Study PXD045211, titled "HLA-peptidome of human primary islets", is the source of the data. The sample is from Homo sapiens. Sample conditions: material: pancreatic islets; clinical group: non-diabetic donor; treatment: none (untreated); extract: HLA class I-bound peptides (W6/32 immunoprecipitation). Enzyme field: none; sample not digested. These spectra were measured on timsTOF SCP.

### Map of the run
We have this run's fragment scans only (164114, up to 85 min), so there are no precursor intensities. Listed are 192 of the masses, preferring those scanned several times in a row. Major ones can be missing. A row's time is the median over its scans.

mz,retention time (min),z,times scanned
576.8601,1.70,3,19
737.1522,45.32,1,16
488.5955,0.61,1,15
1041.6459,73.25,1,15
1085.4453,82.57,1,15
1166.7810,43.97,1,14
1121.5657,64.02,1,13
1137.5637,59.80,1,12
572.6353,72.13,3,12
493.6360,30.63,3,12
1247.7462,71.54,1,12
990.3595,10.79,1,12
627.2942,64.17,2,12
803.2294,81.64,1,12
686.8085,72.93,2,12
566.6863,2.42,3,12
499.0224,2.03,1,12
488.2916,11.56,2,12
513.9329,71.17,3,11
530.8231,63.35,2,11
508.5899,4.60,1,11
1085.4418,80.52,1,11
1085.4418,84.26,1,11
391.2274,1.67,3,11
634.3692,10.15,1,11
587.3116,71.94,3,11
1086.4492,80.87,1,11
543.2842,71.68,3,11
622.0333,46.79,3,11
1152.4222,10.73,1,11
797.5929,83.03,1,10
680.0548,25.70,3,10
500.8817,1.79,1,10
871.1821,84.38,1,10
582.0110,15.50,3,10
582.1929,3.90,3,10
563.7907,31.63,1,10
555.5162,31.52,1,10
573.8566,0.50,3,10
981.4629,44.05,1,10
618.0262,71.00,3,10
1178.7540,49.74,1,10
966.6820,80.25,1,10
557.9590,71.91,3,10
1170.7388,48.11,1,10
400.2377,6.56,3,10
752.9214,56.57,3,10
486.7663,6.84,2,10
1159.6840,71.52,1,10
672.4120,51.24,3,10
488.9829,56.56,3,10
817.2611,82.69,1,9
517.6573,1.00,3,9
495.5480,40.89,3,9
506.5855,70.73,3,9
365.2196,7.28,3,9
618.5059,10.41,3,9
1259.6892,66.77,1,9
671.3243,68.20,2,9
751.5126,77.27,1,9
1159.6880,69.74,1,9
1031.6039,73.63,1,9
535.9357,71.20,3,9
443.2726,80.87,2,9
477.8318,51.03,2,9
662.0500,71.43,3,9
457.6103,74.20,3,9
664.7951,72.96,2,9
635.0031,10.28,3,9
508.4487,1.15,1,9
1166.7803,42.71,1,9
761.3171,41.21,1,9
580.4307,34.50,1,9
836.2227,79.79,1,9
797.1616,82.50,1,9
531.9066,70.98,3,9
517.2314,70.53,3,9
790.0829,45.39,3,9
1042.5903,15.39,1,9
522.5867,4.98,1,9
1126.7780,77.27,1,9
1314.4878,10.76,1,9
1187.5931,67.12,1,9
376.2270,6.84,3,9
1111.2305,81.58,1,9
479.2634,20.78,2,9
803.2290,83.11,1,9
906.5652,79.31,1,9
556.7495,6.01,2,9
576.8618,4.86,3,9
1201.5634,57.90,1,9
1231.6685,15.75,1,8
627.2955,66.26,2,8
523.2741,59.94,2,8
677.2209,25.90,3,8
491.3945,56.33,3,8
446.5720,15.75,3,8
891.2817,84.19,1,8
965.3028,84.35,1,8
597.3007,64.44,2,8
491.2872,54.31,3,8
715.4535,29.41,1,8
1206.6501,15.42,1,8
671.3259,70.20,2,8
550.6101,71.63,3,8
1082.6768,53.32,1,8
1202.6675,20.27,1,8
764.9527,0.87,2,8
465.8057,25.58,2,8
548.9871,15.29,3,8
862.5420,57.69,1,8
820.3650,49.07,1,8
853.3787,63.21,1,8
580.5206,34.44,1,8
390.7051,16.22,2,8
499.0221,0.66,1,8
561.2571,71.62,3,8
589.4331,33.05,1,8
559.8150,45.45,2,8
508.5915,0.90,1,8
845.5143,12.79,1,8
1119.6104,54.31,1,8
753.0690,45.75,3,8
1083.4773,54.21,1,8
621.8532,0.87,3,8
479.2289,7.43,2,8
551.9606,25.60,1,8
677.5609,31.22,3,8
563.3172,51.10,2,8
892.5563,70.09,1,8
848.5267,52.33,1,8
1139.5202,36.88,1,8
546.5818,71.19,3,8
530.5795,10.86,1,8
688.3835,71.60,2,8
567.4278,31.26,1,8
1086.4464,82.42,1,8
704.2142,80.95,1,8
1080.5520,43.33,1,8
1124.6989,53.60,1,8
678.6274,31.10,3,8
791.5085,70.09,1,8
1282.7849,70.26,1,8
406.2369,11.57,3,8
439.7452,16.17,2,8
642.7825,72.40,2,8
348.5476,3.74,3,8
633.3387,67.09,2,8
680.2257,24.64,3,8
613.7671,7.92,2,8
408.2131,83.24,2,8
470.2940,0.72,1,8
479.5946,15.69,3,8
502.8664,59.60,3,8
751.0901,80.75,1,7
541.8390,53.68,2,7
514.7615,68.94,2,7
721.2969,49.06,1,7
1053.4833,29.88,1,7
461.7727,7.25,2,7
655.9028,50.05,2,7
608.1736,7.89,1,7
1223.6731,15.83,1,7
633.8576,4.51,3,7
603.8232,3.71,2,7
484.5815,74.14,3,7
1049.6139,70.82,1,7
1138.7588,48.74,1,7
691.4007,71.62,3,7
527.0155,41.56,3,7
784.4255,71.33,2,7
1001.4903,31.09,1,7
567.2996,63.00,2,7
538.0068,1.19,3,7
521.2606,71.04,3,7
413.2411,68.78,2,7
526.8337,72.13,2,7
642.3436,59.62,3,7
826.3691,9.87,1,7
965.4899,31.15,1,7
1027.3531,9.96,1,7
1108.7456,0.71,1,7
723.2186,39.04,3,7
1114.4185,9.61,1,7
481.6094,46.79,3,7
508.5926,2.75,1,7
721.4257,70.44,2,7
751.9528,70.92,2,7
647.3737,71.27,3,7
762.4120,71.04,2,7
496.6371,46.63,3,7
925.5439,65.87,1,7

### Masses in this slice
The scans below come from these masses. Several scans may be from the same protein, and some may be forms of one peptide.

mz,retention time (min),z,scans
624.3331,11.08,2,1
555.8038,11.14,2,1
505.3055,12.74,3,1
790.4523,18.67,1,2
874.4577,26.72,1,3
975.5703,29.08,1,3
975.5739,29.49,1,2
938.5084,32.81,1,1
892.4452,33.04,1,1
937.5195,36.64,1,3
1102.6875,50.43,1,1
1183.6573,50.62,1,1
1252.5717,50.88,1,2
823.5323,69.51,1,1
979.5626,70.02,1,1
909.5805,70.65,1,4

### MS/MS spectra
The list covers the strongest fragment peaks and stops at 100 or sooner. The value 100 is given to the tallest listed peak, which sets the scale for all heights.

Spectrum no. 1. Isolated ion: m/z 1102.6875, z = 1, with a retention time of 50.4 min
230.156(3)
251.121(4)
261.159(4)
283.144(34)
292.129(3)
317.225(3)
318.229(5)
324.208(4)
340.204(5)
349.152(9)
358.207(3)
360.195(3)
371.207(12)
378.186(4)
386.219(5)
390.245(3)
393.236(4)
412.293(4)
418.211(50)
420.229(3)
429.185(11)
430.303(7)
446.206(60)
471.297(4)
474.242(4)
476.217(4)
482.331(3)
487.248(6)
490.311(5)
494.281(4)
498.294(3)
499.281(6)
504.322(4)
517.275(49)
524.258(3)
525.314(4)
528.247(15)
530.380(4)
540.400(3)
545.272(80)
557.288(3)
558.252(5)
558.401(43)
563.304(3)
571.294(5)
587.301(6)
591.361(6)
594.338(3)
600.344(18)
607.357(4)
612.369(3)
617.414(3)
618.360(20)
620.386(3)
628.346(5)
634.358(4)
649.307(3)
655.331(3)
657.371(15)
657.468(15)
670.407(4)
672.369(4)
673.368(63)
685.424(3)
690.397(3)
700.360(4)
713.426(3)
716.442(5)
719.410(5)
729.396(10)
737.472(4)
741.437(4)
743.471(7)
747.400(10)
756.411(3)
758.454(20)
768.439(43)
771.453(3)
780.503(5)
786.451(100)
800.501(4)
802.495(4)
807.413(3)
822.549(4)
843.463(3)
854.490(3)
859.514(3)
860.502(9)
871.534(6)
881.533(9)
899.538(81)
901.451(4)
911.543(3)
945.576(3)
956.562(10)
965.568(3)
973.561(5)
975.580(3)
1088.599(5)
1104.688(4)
Potential peptides:
1) PANYVKILGK: 90%
Protein: Peroxisomal membrane protein PEX13 (PEX13, Q92968)
Assigned peaks: y3 (317.23); y4 (430.30); y5 (558.40); y6 (657.47); b3 (283.14); b4 (446.21); b5 (545.27); b6 (673.37); b7 (786.45); b8 (899.54); b9 (956.56); y4-H2O (412.29); b5-NH3 (528.25); b7-H2O (768.44); b8-H2O (881.53); a4 (418.21); a5 (517.28); a7 (758.45); a8 (871.53); ANY internal (349.15); YVKI internal (504.32)

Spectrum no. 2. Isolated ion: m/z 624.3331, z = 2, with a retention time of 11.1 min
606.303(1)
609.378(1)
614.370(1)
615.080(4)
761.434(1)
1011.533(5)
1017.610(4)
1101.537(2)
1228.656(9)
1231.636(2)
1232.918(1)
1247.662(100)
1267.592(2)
Potential peptides:
1) HVYSFPNKQK: 90%
Protein: Paxillin (PXN, P49023)
Assigned peaks: y5 (614.37); y6 (761.43); y8 (1011.53); b9 (1101.54); precursor (1247.66)

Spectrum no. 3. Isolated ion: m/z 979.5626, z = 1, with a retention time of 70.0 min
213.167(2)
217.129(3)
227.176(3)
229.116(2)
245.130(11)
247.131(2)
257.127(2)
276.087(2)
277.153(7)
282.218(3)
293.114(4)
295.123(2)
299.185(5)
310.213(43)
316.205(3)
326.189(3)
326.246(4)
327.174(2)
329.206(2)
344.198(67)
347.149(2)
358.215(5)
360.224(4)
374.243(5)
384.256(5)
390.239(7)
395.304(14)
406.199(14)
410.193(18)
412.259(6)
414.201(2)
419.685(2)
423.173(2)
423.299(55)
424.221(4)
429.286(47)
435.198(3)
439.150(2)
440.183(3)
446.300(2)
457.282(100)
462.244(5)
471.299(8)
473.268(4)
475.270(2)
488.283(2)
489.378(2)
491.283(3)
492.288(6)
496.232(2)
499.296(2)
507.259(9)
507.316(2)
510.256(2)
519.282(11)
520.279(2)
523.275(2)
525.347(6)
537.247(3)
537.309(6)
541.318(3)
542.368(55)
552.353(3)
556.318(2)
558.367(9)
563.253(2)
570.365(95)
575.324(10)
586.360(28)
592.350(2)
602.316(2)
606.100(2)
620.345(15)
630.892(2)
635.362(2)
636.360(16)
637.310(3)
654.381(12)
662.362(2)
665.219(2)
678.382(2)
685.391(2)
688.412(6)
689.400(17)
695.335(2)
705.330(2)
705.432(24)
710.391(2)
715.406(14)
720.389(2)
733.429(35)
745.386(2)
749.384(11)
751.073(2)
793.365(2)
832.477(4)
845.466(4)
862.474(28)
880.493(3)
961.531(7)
Potential peptides:
1) FPVILYEV: 99%
Protein: Tumor suppressor candidate 2 (TUSC2, O75896)
Assigned peaks: y2 (247.13); y3 (410.19); y4 (523.28); y5 (636.36); y7 (832.48); b2 (245.13); b3 (344.20); b4 (457.28); b5 (570.37); b6 (733.43); b7 (862.47); y2-H2O (229.12); b5-H2O (552.35); a3 (316.21); a4 (429.29); a5 (542.37); a6 (705.43); precursor-H2O (961.53); IL internal (227.18); LY internal (277.15); YE internal (293.11); PVI internal (310.21); VIL internal (326.25); ILY internal (390.24); LYE internal (406.20); PVIL internal (423.30); ILYE internal (519.28); PVILY internal (586.36); PVILYE internal (715.41); ILYE internal 13C (520.28)

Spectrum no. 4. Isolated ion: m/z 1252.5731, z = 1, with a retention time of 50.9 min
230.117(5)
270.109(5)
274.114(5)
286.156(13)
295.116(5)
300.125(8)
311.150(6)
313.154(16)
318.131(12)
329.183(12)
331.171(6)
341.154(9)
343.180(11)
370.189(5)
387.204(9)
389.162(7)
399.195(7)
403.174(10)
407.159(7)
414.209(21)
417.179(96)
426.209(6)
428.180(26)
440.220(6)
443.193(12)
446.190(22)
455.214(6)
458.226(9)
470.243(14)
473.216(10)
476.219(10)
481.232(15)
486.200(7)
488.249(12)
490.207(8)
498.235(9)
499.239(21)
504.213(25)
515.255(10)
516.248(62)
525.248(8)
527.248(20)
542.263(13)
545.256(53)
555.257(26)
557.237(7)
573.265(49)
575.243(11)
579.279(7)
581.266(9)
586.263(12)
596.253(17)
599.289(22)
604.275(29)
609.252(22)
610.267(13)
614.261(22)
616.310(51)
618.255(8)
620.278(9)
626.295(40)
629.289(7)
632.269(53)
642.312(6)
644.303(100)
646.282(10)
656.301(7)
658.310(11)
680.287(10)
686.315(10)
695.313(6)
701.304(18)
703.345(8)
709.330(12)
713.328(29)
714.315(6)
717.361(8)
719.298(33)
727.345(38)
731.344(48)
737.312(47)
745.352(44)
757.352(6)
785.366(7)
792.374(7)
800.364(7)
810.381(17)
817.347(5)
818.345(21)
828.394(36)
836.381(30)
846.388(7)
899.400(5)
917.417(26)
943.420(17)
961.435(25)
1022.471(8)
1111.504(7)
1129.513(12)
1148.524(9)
Potential peptides:
1) TEWVGATTDWS: 99%
Protein: Small ribosomal subunit protein uS2B (RPSA2, A0A8I5KQE6) (or a close relative)
Assigned peaks: y3 (407.16); y5 (609.25); y6 (680.29); y7 (737.31); y8 (836.38); y9 (1022.47); b3 (417.18); b4 (516.25); b5 (573.27); b6 (644.30); b7 (745.35); b8 (846.39); b9 (961.44); y7-H2O (719.30); b5-H2O (555.26); b6-H2O (626.30); b7-H2O (727.35); b8-H2O (828.39); b9-H2O (943.42); b10-H2O (1129.51); a4 (488.25); a6 (616.31); a7 (717.36); GAT internal (230.12); WV internal (286.16); TTD-H2O internal (300.13); TTD internal (318.13); VGAT internal (329.18); WVG internal (343.18); ATTD internal (389.16); WVGA internal (414.21); TTDW internal (504.21)

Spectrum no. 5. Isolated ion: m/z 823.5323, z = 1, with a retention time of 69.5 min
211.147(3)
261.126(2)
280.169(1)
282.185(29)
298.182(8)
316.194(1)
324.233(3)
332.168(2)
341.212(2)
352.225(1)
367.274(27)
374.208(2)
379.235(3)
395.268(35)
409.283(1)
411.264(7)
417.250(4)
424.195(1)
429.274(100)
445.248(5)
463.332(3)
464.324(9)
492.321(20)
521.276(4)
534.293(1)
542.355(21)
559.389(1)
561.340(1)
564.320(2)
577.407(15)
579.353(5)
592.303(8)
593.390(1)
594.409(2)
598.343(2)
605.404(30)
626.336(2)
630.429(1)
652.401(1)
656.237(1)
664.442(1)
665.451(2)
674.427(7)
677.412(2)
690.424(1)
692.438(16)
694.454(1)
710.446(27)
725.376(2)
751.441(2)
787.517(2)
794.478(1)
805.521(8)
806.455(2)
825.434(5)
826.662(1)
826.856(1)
Potential peptides:
1) LPALPISI: 95%
Protein: Presenilin-1 (PSEN1, P49768) (or a close relative)
Assigned peaks: y4 (429.27); y5 (542.36); y7 (710.45); b2 (211.15); b3 (282.19); b4 (395.27); b5 (492.32); b6 (605.40); b7 (692.44); y4-H2O (411.26); b7-H2O (674.43); a4 (367.27); a5 (464.32); a6 (577.41); a7 (664.44); precursor-H2O (805.52); PIS-H2O internal (280.17); PIS internal (298.18); LPI internal (324.23); PALP internal (379.24); PALPIS internal (579.35)

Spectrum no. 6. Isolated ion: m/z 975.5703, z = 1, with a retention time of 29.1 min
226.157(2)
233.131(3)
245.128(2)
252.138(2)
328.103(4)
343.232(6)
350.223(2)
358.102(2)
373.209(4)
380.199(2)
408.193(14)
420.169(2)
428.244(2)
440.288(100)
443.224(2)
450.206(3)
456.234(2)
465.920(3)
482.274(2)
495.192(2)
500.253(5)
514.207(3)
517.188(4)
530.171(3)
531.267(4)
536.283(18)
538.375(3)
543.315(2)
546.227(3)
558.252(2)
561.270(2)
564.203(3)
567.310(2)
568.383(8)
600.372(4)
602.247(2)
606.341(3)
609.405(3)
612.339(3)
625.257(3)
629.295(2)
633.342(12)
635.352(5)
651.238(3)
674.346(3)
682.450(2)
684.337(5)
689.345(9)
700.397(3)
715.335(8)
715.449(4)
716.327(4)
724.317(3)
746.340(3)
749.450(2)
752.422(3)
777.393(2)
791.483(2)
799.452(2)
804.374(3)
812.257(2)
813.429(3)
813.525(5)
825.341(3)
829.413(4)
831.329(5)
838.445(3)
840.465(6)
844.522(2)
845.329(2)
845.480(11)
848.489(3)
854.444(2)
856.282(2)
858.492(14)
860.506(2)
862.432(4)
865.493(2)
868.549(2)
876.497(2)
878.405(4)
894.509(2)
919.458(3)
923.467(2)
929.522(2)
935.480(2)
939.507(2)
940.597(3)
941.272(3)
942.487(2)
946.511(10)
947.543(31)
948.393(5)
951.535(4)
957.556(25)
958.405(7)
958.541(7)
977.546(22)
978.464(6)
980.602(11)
Potential peptides:
1) YPFKPPKV: 98%
Protein: Ubiquitin-conjugating enzyme E2 D2 (UBE2D2, P62837) (or a close relative)
Assigned peaks: y3 (343.23); y4 (440.29); y5 (568.38); y6 (715.45); b3 (408.19); b4 (536.28); b5 (633.34); b7 (858.49); a2 (233.13); a3 (380.20); precursor-H2O (957.56); precursor-NH3 (958.54)

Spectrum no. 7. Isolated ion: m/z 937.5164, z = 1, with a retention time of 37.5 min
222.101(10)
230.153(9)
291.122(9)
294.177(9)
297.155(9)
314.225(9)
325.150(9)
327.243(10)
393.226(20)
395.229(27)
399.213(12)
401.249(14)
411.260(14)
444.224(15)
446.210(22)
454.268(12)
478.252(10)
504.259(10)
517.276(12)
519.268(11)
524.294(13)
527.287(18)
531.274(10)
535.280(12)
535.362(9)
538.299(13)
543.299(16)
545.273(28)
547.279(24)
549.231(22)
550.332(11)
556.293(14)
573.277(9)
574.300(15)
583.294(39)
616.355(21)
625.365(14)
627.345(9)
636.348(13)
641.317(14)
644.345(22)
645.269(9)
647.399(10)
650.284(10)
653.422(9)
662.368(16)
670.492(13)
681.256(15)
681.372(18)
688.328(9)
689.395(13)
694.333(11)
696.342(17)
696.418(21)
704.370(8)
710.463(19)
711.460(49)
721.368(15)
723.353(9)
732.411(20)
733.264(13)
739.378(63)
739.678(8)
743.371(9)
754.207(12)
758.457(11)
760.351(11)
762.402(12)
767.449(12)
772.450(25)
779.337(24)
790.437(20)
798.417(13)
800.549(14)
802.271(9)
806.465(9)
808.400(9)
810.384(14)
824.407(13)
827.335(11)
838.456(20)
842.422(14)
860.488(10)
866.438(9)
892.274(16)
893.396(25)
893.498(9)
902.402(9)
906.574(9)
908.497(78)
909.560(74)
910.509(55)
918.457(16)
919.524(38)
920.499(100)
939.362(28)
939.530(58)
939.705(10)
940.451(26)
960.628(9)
Potential peptides:
1) VVGVGMTKF: 99%
Protein: Sterol carrier protein 2 (SCP2, P22307)
Assigned peaks: y2 (294.18); y3 (395.23); y5 (583.29); y7 (739.38); y8 (838.46); b6 (543.30); b7 (644.35); b8 (772.45); y7-H2O (721.37); a7 (616.36); precursor-H2O (919.52); precursor-NH3 (920.50)

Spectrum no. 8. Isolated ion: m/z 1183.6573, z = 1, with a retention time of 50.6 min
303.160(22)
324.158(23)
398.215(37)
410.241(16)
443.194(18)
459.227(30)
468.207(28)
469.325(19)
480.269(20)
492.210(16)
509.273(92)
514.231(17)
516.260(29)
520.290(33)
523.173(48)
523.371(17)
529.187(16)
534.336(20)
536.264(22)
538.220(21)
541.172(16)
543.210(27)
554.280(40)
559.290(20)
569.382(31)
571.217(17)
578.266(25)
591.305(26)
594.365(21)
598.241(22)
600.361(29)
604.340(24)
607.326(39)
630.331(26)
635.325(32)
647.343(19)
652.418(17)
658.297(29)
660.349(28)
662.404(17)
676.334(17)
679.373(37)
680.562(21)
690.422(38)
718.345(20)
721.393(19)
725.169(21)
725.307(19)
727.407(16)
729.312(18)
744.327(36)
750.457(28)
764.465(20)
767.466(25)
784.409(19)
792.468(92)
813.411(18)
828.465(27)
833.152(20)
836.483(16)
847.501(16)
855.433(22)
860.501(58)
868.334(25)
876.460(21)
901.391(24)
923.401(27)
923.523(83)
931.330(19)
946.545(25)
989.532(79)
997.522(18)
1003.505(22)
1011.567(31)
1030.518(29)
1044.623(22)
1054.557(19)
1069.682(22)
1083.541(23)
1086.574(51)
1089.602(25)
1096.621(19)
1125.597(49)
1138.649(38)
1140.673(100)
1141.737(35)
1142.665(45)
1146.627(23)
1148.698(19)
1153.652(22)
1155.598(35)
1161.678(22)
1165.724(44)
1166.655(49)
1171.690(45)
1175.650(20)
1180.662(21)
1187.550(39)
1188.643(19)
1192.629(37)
Potential peptides:
1) PPEGKLGIMEL: 95%
Protein: Cytochrome c oxidase subunit 8A, mitochondrial (COX8A, P10176)
Assigned peaks: y8 (860.50); y9 (989.53); y10 (1086.57); b3 (324.16); b5 (509.27); b7 (679.37); b8 (792.47); b9 (923.52); b6-H2O (604.34); a8 (764.47); precursor-NH3 (1166.66)

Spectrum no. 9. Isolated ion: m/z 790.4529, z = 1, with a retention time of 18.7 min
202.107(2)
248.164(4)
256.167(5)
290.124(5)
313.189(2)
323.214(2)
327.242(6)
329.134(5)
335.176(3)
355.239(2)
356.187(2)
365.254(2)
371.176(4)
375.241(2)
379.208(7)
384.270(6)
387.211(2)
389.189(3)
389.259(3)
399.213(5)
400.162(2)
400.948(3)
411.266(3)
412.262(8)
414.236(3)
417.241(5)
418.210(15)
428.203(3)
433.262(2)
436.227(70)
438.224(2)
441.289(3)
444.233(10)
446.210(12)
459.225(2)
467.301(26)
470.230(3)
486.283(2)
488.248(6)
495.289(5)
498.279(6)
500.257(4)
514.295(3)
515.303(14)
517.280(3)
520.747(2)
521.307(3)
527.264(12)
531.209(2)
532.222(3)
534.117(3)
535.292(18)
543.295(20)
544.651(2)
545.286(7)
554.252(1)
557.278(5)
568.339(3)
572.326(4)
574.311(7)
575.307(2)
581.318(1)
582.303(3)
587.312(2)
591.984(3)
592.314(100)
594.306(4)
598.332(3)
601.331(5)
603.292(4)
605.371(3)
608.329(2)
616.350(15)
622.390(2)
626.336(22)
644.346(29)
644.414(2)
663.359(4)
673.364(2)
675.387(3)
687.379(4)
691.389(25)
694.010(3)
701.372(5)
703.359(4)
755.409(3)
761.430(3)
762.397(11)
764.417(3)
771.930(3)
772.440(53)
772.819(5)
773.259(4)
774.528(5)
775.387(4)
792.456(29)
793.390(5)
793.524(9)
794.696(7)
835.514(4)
Against scan 7, the neutral mass is about 147.06 Da lighter. Recurring here: that scan's b6 and b7. Moved by the same mass: that scan's y3 to 248.16 (y2 here), y5 to 436.23 (y4 here), y7 to 592.31 (y6 here), y8 to 691.39 (y7 here).
Potential peptides:
1) VVGVGMTK: 99%
Protein: Sterol carrier protein 2 (SCP2, P22307)
Assigned peaks: y2 (248.16); y3 (379.21); y4 (436.23); y5 (535.29); y6 (592.31); y7 (691.39); b3 (256.17); b4 (355.24); b5 (412.26); b6 (543.30); b7 (644.35); y4-H2O (418.21); y5-H2O (517.28); y6-H2O (574.31); y6-NH3 (575.31); y7-H2O (673.36); b7-H2O (626.34); a4 (327.24); a5 (384.27); a6 (515.30); a7 (616.35); precursor-H2O (772.44); GMT internal (290.12); VGVG internal (313.19); VGMT internal (389.19)

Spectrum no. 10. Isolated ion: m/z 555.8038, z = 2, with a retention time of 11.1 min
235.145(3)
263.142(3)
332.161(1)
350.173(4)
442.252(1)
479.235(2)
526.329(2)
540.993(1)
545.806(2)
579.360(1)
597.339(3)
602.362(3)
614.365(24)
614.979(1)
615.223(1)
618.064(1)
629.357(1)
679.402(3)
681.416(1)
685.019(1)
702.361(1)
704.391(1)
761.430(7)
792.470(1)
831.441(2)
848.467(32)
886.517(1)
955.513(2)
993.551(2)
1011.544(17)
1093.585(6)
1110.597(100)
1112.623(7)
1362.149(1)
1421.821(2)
Relative to scan 2, this peptide measures about 137.06 Da lighter. Recurring here: scan 2's y5, y6 and y8.
Potential peptides:
1) VYSFPNKQK: 99%
Protein: Paxillin (PXN, P49023)
Assigned peaks: y5 (614.37); y6 (761.43); y7 (848.47); y8 (1011.54); b2 (263.14); b3 (350.17); y5-NH3 (597.34); y7-NH3 (831.44); b3-H2O (332.16); b4-H2O (479.24); a2 (235.15); precursor (1110.60)

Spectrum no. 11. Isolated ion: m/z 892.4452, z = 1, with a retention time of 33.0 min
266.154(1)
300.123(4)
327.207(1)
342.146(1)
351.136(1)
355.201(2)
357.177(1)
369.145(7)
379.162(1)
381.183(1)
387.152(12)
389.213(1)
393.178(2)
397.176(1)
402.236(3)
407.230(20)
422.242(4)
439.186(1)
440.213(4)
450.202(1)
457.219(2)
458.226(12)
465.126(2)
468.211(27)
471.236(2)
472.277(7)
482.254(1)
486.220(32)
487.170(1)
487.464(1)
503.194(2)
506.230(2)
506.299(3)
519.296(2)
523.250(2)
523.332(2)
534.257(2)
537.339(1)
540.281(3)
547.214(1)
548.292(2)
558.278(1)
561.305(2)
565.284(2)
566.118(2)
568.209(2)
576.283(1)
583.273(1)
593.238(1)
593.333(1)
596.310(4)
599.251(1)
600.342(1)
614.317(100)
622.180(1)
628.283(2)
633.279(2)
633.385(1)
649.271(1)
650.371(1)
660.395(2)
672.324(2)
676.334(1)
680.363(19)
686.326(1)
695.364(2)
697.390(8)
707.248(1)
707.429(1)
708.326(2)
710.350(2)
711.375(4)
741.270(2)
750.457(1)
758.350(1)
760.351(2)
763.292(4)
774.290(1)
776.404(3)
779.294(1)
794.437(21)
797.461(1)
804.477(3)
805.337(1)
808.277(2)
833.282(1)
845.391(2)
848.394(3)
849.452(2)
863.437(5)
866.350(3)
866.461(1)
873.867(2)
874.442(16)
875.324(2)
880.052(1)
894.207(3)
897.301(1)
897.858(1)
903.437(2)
Potential peptides:
1) PDSSVKPY: 99%
Protein: Fibrinogen beta chain (FGB, P02675)
Assigned peaks: y3 (407.23); y4 (506.30); y5 (593.33); y6 (680.36); b3 (300.12); b4 (387.15); b5 (486.22); b6 (614.32); b7 (711.38); y3-H2O (389.21); b4-H2O (369.15); b5-H2O (468.21); b6-H2O (596.31); a5 (458.23); SSVK internal (402.24)

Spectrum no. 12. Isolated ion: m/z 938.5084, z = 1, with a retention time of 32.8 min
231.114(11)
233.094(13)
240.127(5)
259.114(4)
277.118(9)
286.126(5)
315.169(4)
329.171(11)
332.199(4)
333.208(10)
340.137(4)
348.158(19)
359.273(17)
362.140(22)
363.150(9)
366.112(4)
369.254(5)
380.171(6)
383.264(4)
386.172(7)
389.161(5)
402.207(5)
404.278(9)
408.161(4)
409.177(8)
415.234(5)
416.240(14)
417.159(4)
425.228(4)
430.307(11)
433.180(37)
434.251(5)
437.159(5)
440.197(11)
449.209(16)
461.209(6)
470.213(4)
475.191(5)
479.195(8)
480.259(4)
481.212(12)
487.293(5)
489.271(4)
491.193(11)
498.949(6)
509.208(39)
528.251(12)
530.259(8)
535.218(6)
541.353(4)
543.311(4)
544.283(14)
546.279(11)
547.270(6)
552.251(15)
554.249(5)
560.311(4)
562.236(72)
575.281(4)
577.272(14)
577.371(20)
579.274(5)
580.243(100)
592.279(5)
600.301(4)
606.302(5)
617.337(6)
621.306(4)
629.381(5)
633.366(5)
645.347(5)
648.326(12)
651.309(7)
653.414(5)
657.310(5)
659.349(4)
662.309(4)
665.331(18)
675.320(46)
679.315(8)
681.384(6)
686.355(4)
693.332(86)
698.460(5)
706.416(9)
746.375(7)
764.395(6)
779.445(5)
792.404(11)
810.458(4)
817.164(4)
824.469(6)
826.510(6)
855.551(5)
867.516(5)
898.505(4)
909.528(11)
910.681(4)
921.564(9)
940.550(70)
Potential peptides:
1) TMEFALVK: 99%
Protein: Necdin (NDN, Q99608)
Assigned peaks: y3 (359.27); y4 (430.31); y5 (577.37); y6 (706.42); b2 (233.09); b3 (362.14); b4 (509.21); b5 (580.24); b6 (693.33); b7 (792.40); b4-H2O (491.19); b5-H2O (562.24); b6-H2O (675.32); a4 (481.21); a5 (552.25); a6 (665.33); a7 (764.40); EF-H2O internal (259.11); EF internal (277.12); FAL internal (332.20); EFA internal (348.16); MEF internal (408.16); MEFA internal (479.20); b3 13C (363.15)

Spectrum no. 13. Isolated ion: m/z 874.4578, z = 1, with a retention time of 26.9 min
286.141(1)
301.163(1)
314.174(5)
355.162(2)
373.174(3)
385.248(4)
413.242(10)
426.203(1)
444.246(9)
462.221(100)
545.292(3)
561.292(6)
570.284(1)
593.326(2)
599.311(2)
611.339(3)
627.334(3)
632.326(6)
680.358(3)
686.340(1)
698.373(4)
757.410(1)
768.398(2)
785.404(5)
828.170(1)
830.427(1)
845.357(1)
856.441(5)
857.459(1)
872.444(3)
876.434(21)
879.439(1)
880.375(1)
Potential peptides:
1) IEAVPTSSA: 99%
Protein: Sterol carrier protein 2 (SCP2, P22307)
Assigned peaks: y5 (462.22); y6 (561.29); y7 (632.33); b3 (314.17); b4 (413.24); b6 (611.34); b7 (698.37); b8 (785.40); b6-H2O (593.33); b7-H2O (680.36); a4 (385.25); a8 (757.41); precursor-H2O (856.44); PTS internal (286.14); PTSS internal (373.17); precursor-H2O 13C (857.46)

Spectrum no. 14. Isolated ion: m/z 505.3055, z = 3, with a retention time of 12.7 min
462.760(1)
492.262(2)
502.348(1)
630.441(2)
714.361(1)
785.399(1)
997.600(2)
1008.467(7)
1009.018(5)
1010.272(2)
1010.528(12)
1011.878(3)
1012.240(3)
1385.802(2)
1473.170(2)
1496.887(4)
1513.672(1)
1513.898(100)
Potential peptides:
1) RLWEEAVKARKK: 90%
Protein: Vascular endothelial zinc finger 1 (VEZF1, Q14119)
Assigned peaks: y4 (502.35); y5 (630.44); b5 (714.36); b6 (785.40); precursor (1513.90)

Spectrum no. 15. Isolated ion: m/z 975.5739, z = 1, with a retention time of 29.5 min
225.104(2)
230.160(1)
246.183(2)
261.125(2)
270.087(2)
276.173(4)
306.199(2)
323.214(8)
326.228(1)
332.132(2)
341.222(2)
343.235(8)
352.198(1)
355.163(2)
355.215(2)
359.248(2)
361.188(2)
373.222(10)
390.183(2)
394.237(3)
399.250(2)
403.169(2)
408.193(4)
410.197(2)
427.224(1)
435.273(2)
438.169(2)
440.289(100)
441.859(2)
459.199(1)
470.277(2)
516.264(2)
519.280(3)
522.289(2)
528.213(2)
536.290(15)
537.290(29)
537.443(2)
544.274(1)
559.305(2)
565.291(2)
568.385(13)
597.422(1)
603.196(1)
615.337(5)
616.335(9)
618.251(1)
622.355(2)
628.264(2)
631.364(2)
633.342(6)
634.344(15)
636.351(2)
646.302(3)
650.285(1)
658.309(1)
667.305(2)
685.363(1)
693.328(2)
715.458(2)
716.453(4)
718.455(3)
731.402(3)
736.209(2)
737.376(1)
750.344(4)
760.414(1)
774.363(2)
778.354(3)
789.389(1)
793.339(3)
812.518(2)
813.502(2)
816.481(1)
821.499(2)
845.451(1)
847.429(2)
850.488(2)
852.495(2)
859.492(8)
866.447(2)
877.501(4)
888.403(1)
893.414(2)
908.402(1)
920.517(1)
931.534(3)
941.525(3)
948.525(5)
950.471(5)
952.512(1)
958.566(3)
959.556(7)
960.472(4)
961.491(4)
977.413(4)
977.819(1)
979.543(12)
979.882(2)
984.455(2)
Same precursor as scan 6 and at about the same time. The peaks in common include that scan's b3, b4, b5, y3, y4, y5 and y6.
Potential peptides:
1) YPFKPPKV: 99%
Protein: Ubiquitin-conjugating enzyme E2 D2 (UBE2D2, P62837) (or a close relative)
Assigned peaks: y2 (246.18); y3 (343.24); y4 (440.29); y5 (568.39); y6 (715.46); b2 (261.13); b3 (408.19); b4 (536.29); b5 (633.34); b5-H2O (615.34); FK internal (276.17); KPP internal (323.21); PFK internal (373.22); PFKP internal (470.28)

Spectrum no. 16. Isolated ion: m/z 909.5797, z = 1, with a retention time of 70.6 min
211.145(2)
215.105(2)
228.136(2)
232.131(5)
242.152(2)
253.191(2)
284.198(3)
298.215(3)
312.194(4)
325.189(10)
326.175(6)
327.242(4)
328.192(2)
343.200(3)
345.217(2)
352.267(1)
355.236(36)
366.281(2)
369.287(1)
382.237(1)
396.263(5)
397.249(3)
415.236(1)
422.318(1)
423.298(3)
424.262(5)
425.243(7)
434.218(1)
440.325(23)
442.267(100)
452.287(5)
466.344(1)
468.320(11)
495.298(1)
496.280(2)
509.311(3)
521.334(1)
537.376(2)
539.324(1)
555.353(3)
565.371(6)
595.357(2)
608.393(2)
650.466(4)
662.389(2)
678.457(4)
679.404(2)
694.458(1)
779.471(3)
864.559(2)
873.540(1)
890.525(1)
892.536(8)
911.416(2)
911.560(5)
Potential peptides:
1) ALLGIPLNV: 99%
Protein: Potassium channel subfamily K member 16 (KCNK16, Q96T55)
Assigned peaks: y2 (232.13); y3 (345.22); y4 (442.27); y5 (555.35); b3 (298.22); b4 (355.24); b5 (468.32); b6 (565.37); b7 (678.46); y4-H2O (424.26); y4-NH3 (425.24); y6-NH3 (595.36); a4 (327.24); a5 (440.33); a6 (537.38); a7 (650.47); IP internal (211.15); LN internal (228.14); LLG internal (284.20); PLN internal (325.19)

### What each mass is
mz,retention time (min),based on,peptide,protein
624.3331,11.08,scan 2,HVYSFPNKQK,PXN
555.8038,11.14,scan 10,VYSFPNKQK,PXN
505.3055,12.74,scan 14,RLWEEAVKARKK,VEZF1
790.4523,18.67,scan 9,VVGVGMTK,SCP2
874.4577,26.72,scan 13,IEAVPTSSA,SCP2
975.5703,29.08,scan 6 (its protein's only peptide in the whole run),YPFKPPKV,UBE2D2 (or a close relative) (rests on one peptide)
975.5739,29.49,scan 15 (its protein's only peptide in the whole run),YPFKPPKV,UBE2D2 (or a close relative) (rests on one peptide)
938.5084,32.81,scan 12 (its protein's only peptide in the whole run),TMEFALVK,NDN (rests on one peptide)
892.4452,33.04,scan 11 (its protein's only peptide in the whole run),PDSSVKPY,FGB (rests on one peptide)
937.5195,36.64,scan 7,VVGVGMTKF,SCP2
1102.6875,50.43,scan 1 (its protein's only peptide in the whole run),PANYVKILGK,PEX13 (rests on one peptide)
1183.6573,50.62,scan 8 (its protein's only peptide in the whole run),PPEGKLGIMEL,COX8A (rests on one peptide)
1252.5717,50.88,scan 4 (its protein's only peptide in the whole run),TEWVGATTDWS,RPSA2 (or a close relative) (rests on one peptide)
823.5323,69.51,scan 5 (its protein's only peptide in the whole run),LPALPISI,PSEN1 (or a close relative) (rests on one peptide)
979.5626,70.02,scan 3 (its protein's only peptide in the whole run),FPVILYEV,TUSC2 (rests on one peptide)
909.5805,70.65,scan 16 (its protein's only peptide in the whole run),ALLGIPLNV,KCNK16 (rests on one peptide)

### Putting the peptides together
- Scans 2 and 10: 2 peptides of Paxillin (PXN, P49023). These scans cover residues 116-125 of its 591 residues.
- Scans 7, 9 and 13: 3 peptides of Sterol carrier protein 2 (SCP2, P22307). These scans cover residues 16-24 and 419-427 of its 547 residues.